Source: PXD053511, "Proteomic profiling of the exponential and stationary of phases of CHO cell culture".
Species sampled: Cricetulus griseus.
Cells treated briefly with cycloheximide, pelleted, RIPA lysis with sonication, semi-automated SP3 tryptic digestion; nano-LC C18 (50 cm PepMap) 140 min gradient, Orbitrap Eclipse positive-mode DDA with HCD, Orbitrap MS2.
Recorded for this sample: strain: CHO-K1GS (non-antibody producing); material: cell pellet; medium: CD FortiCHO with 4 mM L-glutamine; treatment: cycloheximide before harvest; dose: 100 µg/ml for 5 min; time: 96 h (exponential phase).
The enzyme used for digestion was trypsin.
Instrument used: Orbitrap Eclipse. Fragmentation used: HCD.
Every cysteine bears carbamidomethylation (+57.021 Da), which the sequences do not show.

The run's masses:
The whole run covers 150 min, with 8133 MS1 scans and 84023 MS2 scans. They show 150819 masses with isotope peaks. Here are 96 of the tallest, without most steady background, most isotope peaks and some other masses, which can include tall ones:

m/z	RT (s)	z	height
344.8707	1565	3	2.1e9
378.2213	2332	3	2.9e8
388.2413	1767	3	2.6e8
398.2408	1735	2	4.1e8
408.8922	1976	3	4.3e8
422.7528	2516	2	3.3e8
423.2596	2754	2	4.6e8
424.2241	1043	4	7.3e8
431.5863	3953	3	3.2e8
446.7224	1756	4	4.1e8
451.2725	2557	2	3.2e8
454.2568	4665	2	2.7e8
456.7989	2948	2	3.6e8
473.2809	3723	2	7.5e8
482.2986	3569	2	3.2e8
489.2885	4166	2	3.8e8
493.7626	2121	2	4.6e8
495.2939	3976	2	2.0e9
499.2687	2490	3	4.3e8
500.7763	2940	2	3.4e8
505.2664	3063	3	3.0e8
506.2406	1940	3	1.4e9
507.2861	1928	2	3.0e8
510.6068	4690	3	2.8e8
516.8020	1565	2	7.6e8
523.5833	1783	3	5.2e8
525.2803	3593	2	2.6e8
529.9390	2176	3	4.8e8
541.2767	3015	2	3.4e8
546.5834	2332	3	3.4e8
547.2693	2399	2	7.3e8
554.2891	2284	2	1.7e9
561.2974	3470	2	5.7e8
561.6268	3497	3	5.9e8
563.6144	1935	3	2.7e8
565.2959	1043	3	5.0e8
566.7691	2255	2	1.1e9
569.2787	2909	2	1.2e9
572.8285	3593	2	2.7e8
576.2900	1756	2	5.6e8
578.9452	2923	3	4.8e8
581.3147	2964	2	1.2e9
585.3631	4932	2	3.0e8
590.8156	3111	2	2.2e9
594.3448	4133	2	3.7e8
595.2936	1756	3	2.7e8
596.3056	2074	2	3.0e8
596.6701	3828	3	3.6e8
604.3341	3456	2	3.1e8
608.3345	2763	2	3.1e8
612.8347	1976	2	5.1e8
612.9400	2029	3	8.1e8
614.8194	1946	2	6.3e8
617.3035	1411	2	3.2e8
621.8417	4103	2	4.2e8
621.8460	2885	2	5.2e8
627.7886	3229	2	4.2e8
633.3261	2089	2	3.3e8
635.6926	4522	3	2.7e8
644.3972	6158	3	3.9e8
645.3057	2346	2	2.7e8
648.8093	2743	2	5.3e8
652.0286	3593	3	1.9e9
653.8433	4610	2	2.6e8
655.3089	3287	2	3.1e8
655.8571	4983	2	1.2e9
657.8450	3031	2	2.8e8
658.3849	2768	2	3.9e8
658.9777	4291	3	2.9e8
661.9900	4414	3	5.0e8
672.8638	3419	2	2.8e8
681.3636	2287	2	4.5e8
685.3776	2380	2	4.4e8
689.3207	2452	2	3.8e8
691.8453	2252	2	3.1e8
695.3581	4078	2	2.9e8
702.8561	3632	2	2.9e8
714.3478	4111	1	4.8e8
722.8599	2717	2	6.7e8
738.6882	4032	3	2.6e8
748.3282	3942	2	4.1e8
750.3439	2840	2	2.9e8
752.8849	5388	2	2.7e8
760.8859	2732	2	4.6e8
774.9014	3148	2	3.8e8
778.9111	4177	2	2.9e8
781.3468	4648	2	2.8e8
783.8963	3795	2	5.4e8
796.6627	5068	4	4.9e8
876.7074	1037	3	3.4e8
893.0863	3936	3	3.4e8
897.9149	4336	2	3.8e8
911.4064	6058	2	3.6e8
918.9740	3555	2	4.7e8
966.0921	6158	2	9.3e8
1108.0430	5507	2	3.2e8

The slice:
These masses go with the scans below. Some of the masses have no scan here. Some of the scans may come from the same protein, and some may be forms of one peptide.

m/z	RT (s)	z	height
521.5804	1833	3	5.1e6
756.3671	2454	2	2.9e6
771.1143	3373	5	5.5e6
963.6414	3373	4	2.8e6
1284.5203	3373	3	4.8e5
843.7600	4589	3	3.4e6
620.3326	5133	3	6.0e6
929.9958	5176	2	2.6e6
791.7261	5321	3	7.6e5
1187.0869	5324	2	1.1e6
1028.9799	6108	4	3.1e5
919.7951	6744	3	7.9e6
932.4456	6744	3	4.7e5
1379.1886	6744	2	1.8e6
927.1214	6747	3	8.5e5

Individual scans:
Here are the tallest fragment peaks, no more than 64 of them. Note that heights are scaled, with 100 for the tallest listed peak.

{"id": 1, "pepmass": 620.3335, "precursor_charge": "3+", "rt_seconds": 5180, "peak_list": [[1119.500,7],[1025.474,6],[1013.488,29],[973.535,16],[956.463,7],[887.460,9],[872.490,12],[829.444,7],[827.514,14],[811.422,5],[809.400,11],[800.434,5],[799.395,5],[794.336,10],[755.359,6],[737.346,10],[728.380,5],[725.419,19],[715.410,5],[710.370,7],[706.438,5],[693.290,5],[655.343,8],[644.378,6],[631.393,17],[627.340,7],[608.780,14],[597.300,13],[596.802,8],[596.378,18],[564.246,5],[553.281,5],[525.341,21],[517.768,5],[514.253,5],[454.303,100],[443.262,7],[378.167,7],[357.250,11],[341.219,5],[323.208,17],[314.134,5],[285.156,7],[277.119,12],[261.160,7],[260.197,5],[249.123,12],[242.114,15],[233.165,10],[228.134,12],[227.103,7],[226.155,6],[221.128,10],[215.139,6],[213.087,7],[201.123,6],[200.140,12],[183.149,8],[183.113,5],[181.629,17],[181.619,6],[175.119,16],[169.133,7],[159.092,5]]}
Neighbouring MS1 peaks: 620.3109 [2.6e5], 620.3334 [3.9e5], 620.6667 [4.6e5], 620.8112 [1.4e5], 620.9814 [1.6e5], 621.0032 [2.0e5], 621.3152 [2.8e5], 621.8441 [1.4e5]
What each peak is: y(2) +KL 260.197 | y(3) +P 357.250 | y(4) +P 454.303 | y(5) +A 525.341 | y(6) +A 596.378 | y(7) +E 725.419 | y(8) +F 872.490 | y(9) +T 973.535 | y(15)^2 800.434 | b(3)-H2O 242.114 | b(8)-H2O 755.359 | int(PES) 314.134 | int(PPK) 323.208 | int(TFE) 378.167 | int(PESSL) 514.253 | int(PESSLI) 627.340
Best match: GTTPESSLITFEAAPPKL
How sure: 99%
Competing matches: none

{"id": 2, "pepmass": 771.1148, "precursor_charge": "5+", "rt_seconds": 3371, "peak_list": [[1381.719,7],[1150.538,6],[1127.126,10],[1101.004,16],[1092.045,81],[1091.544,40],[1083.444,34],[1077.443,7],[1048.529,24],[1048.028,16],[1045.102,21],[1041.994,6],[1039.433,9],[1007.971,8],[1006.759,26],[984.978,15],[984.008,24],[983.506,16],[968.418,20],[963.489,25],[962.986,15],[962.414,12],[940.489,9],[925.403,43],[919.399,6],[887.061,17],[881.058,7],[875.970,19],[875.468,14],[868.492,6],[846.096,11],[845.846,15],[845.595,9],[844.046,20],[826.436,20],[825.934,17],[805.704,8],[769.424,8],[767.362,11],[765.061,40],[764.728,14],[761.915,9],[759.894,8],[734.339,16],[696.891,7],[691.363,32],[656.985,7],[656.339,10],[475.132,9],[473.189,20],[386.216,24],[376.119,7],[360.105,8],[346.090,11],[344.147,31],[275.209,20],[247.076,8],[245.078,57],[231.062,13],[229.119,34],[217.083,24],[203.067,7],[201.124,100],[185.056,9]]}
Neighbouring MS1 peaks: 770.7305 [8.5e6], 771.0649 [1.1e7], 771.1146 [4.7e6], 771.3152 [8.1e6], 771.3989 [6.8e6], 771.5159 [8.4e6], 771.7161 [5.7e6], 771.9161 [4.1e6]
What each peak is: y(2) +KK 275.209 | y(5) +HED 656.339 | y(6) +L 769.424 | y(7) +V 868.492 | y(12) 1381.719 | y(12)^2 691.363 | y(13)^2 +H 759.894 | y(17)^2 1007.971 | y(19)^2 +GE 1101.004 | y(19)^3 734.339 | y(20)^2 +V 1150.538 | y(20)^3 767.362 | y(21)^3 +D 805.704 | y(22)^3 +D 844.046 | y(23)^3 +E 887.061 | y(24)^3 +D 925.403 | y(25)^3 +E 968.418 | y(26)^3 +D 1006.759 | y(27)^3 +D 1045.102 | y(28)^3 +D 1083.444 | y(29)^3 +M 1127.126 | b(2) +DL 229.119 | b(3) +D 344.147 | b(4) +E 473.189 | a(2) 201.124 | int(DD-CO) 203.067 | int(DE-CO) 217.083 | int(DD) 231.062 | int(DE) 245.078 | int(MD) 247.076 | int(DDD) 346.090 | int(DDE) 360.105 | int(DEM) 376.119 | int(DDDE) 475.132
Best match: DLDEMDDDEDEDDVGEHEDDHPGMEVVLHEDKK
How sure: 99%
Competing matches: none

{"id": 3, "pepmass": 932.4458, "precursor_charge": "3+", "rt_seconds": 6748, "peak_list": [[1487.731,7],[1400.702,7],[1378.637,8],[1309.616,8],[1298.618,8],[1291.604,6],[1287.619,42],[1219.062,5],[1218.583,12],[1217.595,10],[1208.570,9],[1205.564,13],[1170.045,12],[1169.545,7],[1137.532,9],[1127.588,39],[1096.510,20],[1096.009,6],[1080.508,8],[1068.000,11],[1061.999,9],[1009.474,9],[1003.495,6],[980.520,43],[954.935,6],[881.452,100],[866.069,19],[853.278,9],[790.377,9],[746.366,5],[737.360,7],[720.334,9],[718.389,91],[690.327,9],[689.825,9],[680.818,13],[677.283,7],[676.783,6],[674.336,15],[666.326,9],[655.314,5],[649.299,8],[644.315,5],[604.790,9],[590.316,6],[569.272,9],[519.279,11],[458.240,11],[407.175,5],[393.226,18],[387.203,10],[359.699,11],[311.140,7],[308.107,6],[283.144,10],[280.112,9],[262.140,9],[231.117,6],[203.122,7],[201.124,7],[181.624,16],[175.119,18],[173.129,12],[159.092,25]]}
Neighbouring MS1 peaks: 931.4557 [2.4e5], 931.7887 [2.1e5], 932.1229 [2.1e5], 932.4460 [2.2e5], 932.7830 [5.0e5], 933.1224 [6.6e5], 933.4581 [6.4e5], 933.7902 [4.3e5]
What each peak is: y(2) +DK 262.140 | y(6) 674.336 | y(9) +DTL 1003.495 | y(11) +VD 1217.595 | y(21)^2 1096.009 | y(22)^2 +F 1169.545 | b(2) +SI 201.124 | b(3) +W 387.203 | b(4) +A 458.240 | b(6)-H2O 644.315 | a(2) 173.129 | imm(W) 159.092 | y(22)^2 13C 1170.045
Best match: SIWAFGPDATGPNILVDDTLPSEVDK plus a potassium ion in place of a proton (+37.956 Da), site not determined
How sure: 40%
Competing matches: none

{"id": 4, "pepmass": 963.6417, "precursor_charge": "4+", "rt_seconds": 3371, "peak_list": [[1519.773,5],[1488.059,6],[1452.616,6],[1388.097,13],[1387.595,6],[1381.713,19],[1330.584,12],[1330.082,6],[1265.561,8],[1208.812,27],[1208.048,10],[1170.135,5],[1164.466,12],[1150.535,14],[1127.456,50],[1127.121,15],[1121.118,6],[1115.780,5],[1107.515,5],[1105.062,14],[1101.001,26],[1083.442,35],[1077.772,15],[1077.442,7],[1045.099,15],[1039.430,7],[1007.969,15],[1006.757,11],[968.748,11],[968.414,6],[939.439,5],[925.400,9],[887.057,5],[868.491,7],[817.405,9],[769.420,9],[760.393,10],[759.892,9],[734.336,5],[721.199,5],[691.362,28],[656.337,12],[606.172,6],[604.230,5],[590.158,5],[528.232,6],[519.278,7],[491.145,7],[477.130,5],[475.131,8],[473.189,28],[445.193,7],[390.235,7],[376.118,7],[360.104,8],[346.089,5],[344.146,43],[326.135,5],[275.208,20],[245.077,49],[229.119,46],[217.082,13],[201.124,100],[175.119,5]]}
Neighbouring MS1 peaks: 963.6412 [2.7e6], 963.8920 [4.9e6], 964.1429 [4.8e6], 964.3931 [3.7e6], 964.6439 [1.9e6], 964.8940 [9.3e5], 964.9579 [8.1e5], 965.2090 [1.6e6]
The same neutral mass as scan 2, in a different charge state and at about the same time. The peaks in common include that scan's y(20)^2, y(23)^3, y(24)^3, y(25)^3, y(26)^3, y(27)^3, y(28)^3 and y(29)^3.
What each peak is: y(2) +KK 275.208 | y(3) +D 390.235 | y(4) +E 519.278 | y(5) +H 656.337 | y(6) +L 769.420 | y(7) +V 868.491 | y(12) 1381.713 | y(12)^2 691.362 | y(13)^2 +H 759.892 | y(14)^2 +D 817.405 | y(16)^2 +ED 939.439 | y(17)^2 +H 1007.969 | y(19)^2 +GE 1101.001 | y(19)^3 734.336 | y(20)^2 +V 1150.535 | y(21)^2 +D 1208.048 | y(22)^2 +D 1265.561 | y(23)^2 +E 1330.082 | y(23)^3 887.057 | y(24)^2 +D 1387.595 | y(24)^3 925.400 | y(25)^3 +E 968.414 | y(26)^3 +D 1006.757 | y(27)^3 +D 1045.099 | y(28)^3 +D 1083.442 | y(29)^3 +M 1127.121 | y(30)^3 +E 1170.135 | b(2) +DL 229.119 | b(3) +D 344.146 | b(4) +E 473.189 | b(5) +M 604.230 | b(3)-H2O 326.135 | a(2) 201.124 | a(4) 445.193 | int(DE-CO) 217.082 | int(DE) 245.077 | int(DDD) 346.089 | int(DDE) 360.104 | int(DEM) 376.118 | int(DDDE) 475.131 | int(MDDD) 477.130 | int(DEMD) 491.145 | y(13)^2 13C 760.393 | y(25)^3 13C 968.748 | y(29)^3 13C 1127.456 | y(23)^2 13C 1330.584 | y(24)^2 13C 1388.097
Best match: DLDEMDDDEDEDDVGEHEDDHPGMEVVLHEDKK
How sure: 99%
Competing matches: none

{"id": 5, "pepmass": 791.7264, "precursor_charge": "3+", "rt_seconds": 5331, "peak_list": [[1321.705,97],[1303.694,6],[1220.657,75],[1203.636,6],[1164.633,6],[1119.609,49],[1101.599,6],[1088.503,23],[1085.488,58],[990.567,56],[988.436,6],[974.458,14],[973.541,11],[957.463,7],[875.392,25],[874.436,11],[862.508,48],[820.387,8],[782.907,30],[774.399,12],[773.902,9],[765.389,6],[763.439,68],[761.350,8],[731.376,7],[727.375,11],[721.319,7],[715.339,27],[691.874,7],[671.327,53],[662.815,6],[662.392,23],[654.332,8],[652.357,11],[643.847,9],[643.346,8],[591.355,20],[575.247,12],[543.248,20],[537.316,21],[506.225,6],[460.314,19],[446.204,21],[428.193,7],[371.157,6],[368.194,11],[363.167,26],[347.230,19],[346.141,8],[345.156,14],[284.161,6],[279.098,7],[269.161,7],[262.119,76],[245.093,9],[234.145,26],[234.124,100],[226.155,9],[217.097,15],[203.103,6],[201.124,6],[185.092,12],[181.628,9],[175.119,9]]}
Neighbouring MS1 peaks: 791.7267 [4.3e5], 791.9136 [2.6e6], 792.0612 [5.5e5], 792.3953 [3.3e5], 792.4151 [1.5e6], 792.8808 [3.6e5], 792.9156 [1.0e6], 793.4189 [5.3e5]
What each peak is: y(1) +R 175.119 | y(6) 715.339 | y(9) +GTD 988.436 | y(10) +P 1085.488 | y(10)^2 543.248 | b(2) +YD 279.098 | b(5) +VGA 506.225 | b(8) +PSA 761.350 | b(9) +I 874.436 | b(10)-H2O 957.463
Best match: YDVGAPSAITISLPGTDPQDAER
How sure: 90%
Competing matches: none
Apparently also in the isolation window: NFTTEQVTAMLLSK (2+, m/z 791.91): y(2) 234.145 | b(2) 262.119 | y(3) 347.230 | b(3) 363.167 | y(4) 460.314 | y(5) 591.355 | y(6) 662.392 | b(6) 721.319 | y(7) 763.439 | b(7) 820.387 | y(8) 862.508 | y(9) 990.567 | y(10) 1119.609 | y(11) 1220.657 | y(12) 1321.705

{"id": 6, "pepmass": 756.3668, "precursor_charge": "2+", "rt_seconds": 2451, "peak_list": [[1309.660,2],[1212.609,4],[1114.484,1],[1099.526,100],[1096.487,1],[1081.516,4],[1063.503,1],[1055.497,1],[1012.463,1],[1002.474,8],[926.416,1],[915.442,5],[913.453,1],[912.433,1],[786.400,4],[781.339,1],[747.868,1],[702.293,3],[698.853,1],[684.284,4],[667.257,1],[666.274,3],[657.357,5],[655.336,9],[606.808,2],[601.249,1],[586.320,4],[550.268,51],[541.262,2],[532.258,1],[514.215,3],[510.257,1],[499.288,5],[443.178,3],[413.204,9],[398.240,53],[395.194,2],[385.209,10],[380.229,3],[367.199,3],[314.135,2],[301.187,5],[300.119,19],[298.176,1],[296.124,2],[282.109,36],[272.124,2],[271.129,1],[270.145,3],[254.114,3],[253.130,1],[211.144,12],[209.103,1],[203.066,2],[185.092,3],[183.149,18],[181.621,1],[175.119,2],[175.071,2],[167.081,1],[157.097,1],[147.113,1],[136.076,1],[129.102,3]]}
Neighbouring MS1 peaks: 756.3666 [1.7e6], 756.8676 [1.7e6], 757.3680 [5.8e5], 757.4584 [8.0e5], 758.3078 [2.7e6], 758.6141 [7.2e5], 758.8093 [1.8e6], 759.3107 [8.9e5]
What each peak is: y(1) +K 147.113 | y(3) +PG 301.187 | y(4) +P 398.240 | y(5) +T 499.288 | y(6) +S 586.320 | y(7) +A 657.357 | y(8) +E 786.400 | y(9) +E 915.442 | y(10) +S 1002.474 | y(11) +P 1099.526 | y(11)^2 550.268 | y(12) +L 1212.609 | y(12)^2 606.808 | y(13) +P 1309.660 | y(13)^2 655.336 | y(14)^2 +S 698.853 | b(2) +DS 203.066 | b(3) +P 300.119 | b(4) +L 413.204 | b(5) +P 510.257 | b(9) 926.416 | b(11) +ST 1114.484 | y(1)-H2O 129.102 | y(4)-H2O 380.229 | y(11)-H2O 1081.516 | y(11)-H2O^2 541.262 | b(3)-H2O 282.109 | b(4)-H2O 395.194 | b(11)-H2O 1096.487 | a(2) 175.071 | a(3) 272.124 | a(4) 385.209 | int(SP-CO) 157.097 | int(SP-H2O) 167.081 | int(PL-CO) 183.149 | int(SP) 185.092 | int(PL) 211.144 | int(PSE-H2O) 296.124 | int(SPL) 298.176 | int(PSE) 314.135 | int(PSEE) 443.178 | int(PSEEA) 514.215 | int(PSEEAS) 601.249
Best match: DSPLPSEEASTPPGK
How sure: 99%
Competing matches: none

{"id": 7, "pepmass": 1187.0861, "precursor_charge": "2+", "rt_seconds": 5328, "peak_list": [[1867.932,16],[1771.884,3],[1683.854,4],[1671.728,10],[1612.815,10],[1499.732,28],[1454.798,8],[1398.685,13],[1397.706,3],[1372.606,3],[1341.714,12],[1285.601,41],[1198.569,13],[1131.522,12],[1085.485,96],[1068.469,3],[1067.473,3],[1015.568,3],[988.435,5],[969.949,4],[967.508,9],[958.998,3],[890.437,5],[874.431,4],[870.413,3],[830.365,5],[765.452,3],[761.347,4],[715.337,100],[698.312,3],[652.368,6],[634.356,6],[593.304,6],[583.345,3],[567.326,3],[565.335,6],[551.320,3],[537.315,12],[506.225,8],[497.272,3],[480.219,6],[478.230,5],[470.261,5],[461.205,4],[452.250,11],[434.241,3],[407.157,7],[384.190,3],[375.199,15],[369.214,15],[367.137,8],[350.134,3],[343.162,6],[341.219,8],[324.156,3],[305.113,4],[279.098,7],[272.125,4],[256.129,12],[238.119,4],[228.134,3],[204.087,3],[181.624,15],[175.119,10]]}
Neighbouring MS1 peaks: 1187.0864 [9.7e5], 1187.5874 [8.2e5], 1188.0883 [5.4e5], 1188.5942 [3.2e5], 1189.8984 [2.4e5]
Same neutral mass as scan 5, at another charge and at about the same time. Shared peaks include scan 5's b(2), b(5), b(8), b(9), y(1), y(6), y(9) and y(10).
What each peak is: y(1) +R 175.119 | y(3) +AE 375.199 | y(6) +PQD 715.337 | y(7) +D 830.365 | y(9) +GT 988.435 | y(10) +P 1085.485 | y(11) +L 1198.569 | y(12) +S 1285.601 | y(13) +I 1398.685 | y(14) +T 1499.732 | y(15) +I 1612.815 | y(16) +A 1683.854 | y(18) +PS 1867.932 | b(2) +YD 279.098 | b(5) +VGA 506.225 | b(8) +PSA 761.347 | b(9) +I 874.431 | y(6)-NH3 698.312 | y(10)-H2O 1067.473 | y(10)-NH3 1068.469 | a(5) 478.230 | int(VGA) 228.134 | int(APS-H2O) 238.119 | int(APS) 256.129 | int(DVG) 272.125 | int(DVGA) 343.162 | int(PSAI) 369.214 | int(PSAIT) 470.261 | int(PSAITI) 583.345
Best match: YDVGAPSAITISLPGTDPQDAER
How sure: 99%
Competing matches: none

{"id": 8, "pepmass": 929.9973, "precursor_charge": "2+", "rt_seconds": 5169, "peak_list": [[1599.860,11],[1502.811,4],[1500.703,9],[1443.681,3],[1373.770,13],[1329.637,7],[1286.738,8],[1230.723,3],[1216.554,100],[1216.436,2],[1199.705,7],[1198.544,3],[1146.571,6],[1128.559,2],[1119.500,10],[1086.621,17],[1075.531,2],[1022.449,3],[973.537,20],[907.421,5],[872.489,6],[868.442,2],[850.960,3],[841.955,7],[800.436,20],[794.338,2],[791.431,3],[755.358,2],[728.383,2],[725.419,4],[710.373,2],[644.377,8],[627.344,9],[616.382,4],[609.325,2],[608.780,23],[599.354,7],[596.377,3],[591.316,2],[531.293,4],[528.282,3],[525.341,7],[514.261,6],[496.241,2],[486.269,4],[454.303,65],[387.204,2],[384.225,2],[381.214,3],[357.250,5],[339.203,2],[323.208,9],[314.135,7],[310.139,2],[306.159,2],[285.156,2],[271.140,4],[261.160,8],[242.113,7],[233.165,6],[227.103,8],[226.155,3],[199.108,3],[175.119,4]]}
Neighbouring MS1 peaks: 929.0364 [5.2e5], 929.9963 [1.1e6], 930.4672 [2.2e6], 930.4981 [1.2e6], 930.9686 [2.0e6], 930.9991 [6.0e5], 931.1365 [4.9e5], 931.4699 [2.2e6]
Same neutral mass as scan 1, at another charge and at about the same time. Recurring here: that scan's y(3), y(4), y(5), y(6), y(7), y(8), y(9) and y(15)^2.
What each peak is: y(3) +PKL 357.250 | y(4) +P 454.303 | y(5) +A 525.341 | y(6) +A 596.377 | y(7) +E 725.419 | y(8) +F 872.489 | y(9) +T 973.537 | y(10) +I 1086.621 | y(11) +L 1199.705 | y(12) +S 1286.738 | y(13) +S 1373.770 | y(14) +E 1502.811 | y(15) +P 1599.860 | y(15)^2 800.436 | y(16)^2 +T 850.960 | y(15)-H2O^2 791.431 | y(16)-H2O^2 841.955 | b(3)-H2O 242.113 | b(8)-H2O 755.358 | b(9)-H2O 868.442 | int(TP) 199.108 | int(PK) 226.155 | int(PE) 227.103 | int(PES) 314.135 | int(PPK) 323.208
Best match: GTTPESSLITFEAAPPKL
How sure: 99%
Competing matches: none
Apparently also in the isolation window: LFVGNLPPDITEEEMR (2+, m/z 930.47): y(1) 175.119 | b(2) 261.160 | y(2) 306.159 | b(5) 531.293 | b(6) 644.377 | y(6) 794.338 | y(7) 907.421 | y(8) 1022.449 | y(9) 1119.500 | y(10) 1216.554 | y(11) 1329.637 | y(12) 1443.681 | y(13) 1500.703

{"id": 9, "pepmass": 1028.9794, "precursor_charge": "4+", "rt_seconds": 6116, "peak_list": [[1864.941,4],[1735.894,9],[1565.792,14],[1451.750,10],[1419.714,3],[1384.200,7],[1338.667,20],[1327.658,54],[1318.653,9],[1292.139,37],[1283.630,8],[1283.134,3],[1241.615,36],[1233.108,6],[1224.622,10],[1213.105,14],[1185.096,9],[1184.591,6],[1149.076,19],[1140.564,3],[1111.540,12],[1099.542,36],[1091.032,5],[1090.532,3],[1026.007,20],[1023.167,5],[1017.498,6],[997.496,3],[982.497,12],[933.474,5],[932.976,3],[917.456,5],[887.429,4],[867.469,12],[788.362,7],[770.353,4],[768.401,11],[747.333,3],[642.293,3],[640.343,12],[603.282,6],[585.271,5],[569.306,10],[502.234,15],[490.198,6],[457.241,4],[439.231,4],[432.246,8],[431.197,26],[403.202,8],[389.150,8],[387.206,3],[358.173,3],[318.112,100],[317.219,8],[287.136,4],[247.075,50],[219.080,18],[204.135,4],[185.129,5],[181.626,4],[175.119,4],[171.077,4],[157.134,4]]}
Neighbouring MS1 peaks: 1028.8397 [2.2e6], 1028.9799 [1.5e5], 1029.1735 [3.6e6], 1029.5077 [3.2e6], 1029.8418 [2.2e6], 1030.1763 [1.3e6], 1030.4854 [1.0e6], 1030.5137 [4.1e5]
What each peak is: -
Best match: not identified

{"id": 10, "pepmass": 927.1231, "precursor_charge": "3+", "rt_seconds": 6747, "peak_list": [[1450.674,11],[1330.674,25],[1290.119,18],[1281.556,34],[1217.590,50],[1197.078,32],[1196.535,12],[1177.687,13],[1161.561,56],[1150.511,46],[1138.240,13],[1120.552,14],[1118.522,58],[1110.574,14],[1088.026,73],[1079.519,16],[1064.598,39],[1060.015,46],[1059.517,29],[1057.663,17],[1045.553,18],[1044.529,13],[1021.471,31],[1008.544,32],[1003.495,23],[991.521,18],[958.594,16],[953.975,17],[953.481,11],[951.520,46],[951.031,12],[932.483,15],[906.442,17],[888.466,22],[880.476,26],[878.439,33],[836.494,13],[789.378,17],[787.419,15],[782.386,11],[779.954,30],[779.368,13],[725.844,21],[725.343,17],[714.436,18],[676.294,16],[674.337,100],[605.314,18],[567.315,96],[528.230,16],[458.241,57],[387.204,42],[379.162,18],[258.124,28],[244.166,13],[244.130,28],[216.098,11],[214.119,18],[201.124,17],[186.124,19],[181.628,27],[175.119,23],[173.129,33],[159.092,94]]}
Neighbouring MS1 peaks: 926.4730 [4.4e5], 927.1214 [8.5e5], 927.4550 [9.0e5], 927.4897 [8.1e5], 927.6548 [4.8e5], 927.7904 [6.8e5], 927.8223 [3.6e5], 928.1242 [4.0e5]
What each peak is: y(6) 674.337 | y(7) +L 787.419 | y(8) +T 888.466 | y(9) +D 1003.495 | y(10) +D 1118.522 | y(11) +V 1217.590 | y(12) +L 1330.674 | y(20)^2 1059.517 | y(21)^2 +G 1088.026 | y(22)^2 +F 1161.561 | y(23)^2 +A 1197.078 | y(24)^2 +W 1290.119 | b(2) +SI 201.124 | b(3) +W 387.204 | b(4) +A 458.241 | b(5) +F 605.314 | y(2)-H2O 244.130 | y(21)-NH3^2 1079.519 | a(2) 173.129 | int(WA) 258.124 | int(PSEVD) 528.230 | imm(W) 159.092 | y(20)^2 13C 1060.015
Best match: SIWAFGPDATGPNILVDDTLPSEVDK + a sodium ion in place of a proton (+21.982 Da) (site open)
How sure: 40%
Competing matches: none

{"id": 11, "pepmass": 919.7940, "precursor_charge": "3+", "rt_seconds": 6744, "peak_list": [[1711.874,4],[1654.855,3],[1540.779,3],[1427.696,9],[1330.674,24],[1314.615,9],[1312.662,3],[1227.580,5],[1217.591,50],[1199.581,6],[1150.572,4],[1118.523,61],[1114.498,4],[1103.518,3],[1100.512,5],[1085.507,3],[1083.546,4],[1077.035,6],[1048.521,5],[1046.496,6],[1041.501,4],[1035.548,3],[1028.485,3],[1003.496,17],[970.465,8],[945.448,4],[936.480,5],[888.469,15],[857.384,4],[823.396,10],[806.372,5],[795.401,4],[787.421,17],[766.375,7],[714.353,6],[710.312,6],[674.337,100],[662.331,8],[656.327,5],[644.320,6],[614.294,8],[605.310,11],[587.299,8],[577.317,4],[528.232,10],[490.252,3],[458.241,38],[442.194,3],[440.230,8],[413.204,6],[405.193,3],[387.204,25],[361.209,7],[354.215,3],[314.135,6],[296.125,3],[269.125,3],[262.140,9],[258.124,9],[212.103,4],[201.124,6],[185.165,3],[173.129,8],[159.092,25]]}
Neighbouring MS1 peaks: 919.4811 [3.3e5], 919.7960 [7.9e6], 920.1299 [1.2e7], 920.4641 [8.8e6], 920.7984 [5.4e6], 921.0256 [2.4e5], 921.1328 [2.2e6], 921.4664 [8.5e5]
What each peak is: y(2) +DK 262.140 | y(3) +V 361.209 | y(4) +E 490.252 | y(6) +PS 674.337 | y(7) +L 787.421 | y(8) +T 888.469 | y(9) +D 1003.496 | y(10) +D 1118.523 | y(11) +V 1217.591 | y(12) +L 1330.674 | y(15) +PNI 1654.855 | y(16) +G 1711.874 | y(20)^2 1048.521 | y(21)^2 +G 1077.035 | y(22)^2 +F 1150.572 | b(2) +SI 201.124 | b(3) +W 387.204 | b(4) +A 458.241 | b(5) +F 605.310 | b(6) +G 662.331 | b(9) +PDA 945.448 | b(10) +T 1046.496 | b(11) +G 1103.518 | b(13) +PN 1314.615 | b(14) +I 1427.696 | b(15) +L 1540.779 | y(6)-H2O 656.327 | y(10)-H2O 1100.512 | y(11)-H2O 1199.581 | y(12)-H2O 1312.662 | b(4)-H2O 440.230 | b(5)-H2O 587.299 | b(6)-H2O 644.320 | b(10)-H2O 1028.485 | b(11)-H2O 1085.507 | a(2) 173.129 | a(5) 577.317 | int(PN) 212.103 | int(WA) 258.124 | int(GPN) 269.125 | int(PSE-H2O) 296.125 | int(PSE) 314.135 | int(WAF) 405.193 | int(PSEV) 413.204 | int(PDATG) 442.194 | int(PSEVD) 528.232 | imm(W) 159.092
Best match: SIWAFGPDATGPNILVDDTLPSEVDK
How sure: 99%
Competing matches: none

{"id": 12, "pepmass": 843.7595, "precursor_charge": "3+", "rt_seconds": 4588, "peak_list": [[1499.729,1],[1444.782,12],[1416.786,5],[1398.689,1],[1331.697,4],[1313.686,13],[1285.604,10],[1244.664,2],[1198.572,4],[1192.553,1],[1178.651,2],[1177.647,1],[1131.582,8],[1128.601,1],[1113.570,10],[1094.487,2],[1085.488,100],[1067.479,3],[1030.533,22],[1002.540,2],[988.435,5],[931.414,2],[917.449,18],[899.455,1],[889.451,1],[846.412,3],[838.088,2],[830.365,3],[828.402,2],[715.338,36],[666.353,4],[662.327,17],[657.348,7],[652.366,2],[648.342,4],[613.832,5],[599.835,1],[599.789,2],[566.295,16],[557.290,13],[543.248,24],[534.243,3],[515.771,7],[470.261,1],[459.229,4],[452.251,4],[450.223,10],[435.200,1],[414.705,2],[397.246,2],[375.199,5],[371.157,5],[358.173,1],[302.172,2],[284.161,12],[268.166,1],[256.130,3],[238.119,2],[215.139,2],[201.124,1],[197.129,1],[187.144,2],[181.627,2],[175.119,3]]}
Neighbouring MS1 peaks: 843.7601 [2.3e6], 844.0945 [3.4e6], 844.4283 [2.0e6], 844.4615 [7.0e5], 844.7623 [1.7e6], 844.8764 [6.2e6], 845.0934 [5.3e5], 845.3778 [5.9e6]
Against scan 7, the neutral mass is about 156.10 Da heavier. The peaks in common include that scan's y(6), y(7), y(9), y(10), y(11), y(12), y(13) and y(14). Moved by the same mass: that scan's b(2) to 435.200 (b(3) here), b(5) to 662.327 (b(6) here), b(8) to 917.449 (b(9) here), b(9) to 1030.533 (b(10) here).
What each peak is: y(1) +R 175.119 | y(3) +AE 375.199 | y(6) +PQD 715.338 | y(6)^2 358.173 | y(7) +D 830.365 | y(8) +T 931.414 | y(9) +G 988.435 | y(10) +P 1085.488 | y(10)^2 543.248 | y(11) +L 1198.572 | y(11)^2 599.789 | y(12) +S 1285.604 | y(13) +I 1398.689 | y(14) +T 1499.729 | b(3) +RYD 435.200 | b(6) +VGA 662.327 | b(8) +PS 846.412 | b(9) +A 917.449 | b(9)^2 459.229 | b(10) +I 1030.533 | b(10)^2 515.771 | b(11) +T 1131.582 | b(11)^2 566.295 | b(12) +I 1244.664 | b(13) +S 1331.697 | b(13)^2 666.353 | b(14) +L 1444.782 | y(10)-H2O 1067.479 | y(10)-H2O^2 534.243 | b(8)-H2O 828.402 | b(8)-H2O^2 414.705 | b(9)-H2O^2 450.223 | b(11)-H2O^2 557.290 | b(12)-H2O^2 613.832 | b(13)-H2O 1313.686 | b(13)-H2O^2 657.348 | b(18)-NH3^2 899.455 | a(9) 889.451 | a(10) 1002.540 | a(14) 1416.786 | parent-NH3^3 838.088 | int(IT-CO) 187.144 | int(IT-H2O) 197.129 | int(IS) 201.124 | int(IT) 215.139 | int(APS-H2O) 238.119 | int(APS) 256.130 | int(LPG) 268.166 | int(TIS-H2O) 284.161 | int(TIS) 302.172 | int(PGTD) 371.157 | int(PSAIT) 470.261
Best match: RYDVGAPSAITISLPGTDPQDAER
How sure: 99%
Competing matches: none

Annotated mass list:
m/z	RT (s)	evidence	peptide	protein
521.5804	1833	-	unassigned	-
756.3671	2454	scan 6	DSPLPSEEASTPPGK	Tmem115
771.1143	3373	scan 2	DLDEMDDDEDEDDVGEHEDDHPGMEVVLHEDKK	Eftud2
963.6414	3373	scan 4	DLDEMDDDEDEDDVGEHEDDHPGMEVVLHEDKK	Eftud2
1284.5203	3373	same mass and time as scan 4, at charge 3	DLDEMDDDEDEDDVGEHEDDHPGMEVVLHEDKK	Eftud2
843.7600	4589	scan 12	RYDVGAPSAITISLPGTDPQDAER	Tmem115
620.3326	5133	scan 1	GTTPESSLITFEAAPPKL	Tmem115
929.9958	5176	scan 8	GTTPESSLITFEAAPPKL	Tmem115
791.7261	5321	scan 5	YDVGAPSAITISLPGTDPQDAER	Tmem115
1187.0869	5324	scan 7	YDVGAPSAITISLPGTDPQDAER	Tmem115
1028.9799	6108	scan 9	unassigned	-
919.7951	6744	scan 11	SIWAFGPDATGPNILVDDTLPSEVDK	Eftud2
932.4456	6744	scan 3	SIWAFGPDATGPNILVDDTLPSEVDK and a potassium ion in place of a proton (+37.956 Da), position not fixed by the fragments (only a guess)	Eftud2, if the peptide is right
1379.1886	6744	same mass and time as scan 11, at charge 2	SIWAFGPDATGPNILVDDTLPSEVDK	Eftud2
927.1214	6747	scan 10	SIWAFGPDATGPNILVDDTLPSEVDK with a sodium ion in place of a proton (+21.982 Da) (unlocalised) (only a guess)	Eftud2, if the peptide is right

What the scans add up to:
- Scans 1, 5, 6, 7, 8 and 12: 4 peptides of Transmembrane protein 115 (Tmem115, G3H8B8). These scans cover residues 259-282 and 319-351 of its 351 residues.
- Scans 2, 4 and 11: 2 peptides of 116 kDa U5 small nuclear ribonucleoprotein component (Eftud2, G3HLL4). These scans cover residues 32-64 and 731-756 of its 972 residues. Scans 3 and 10 may belong here too.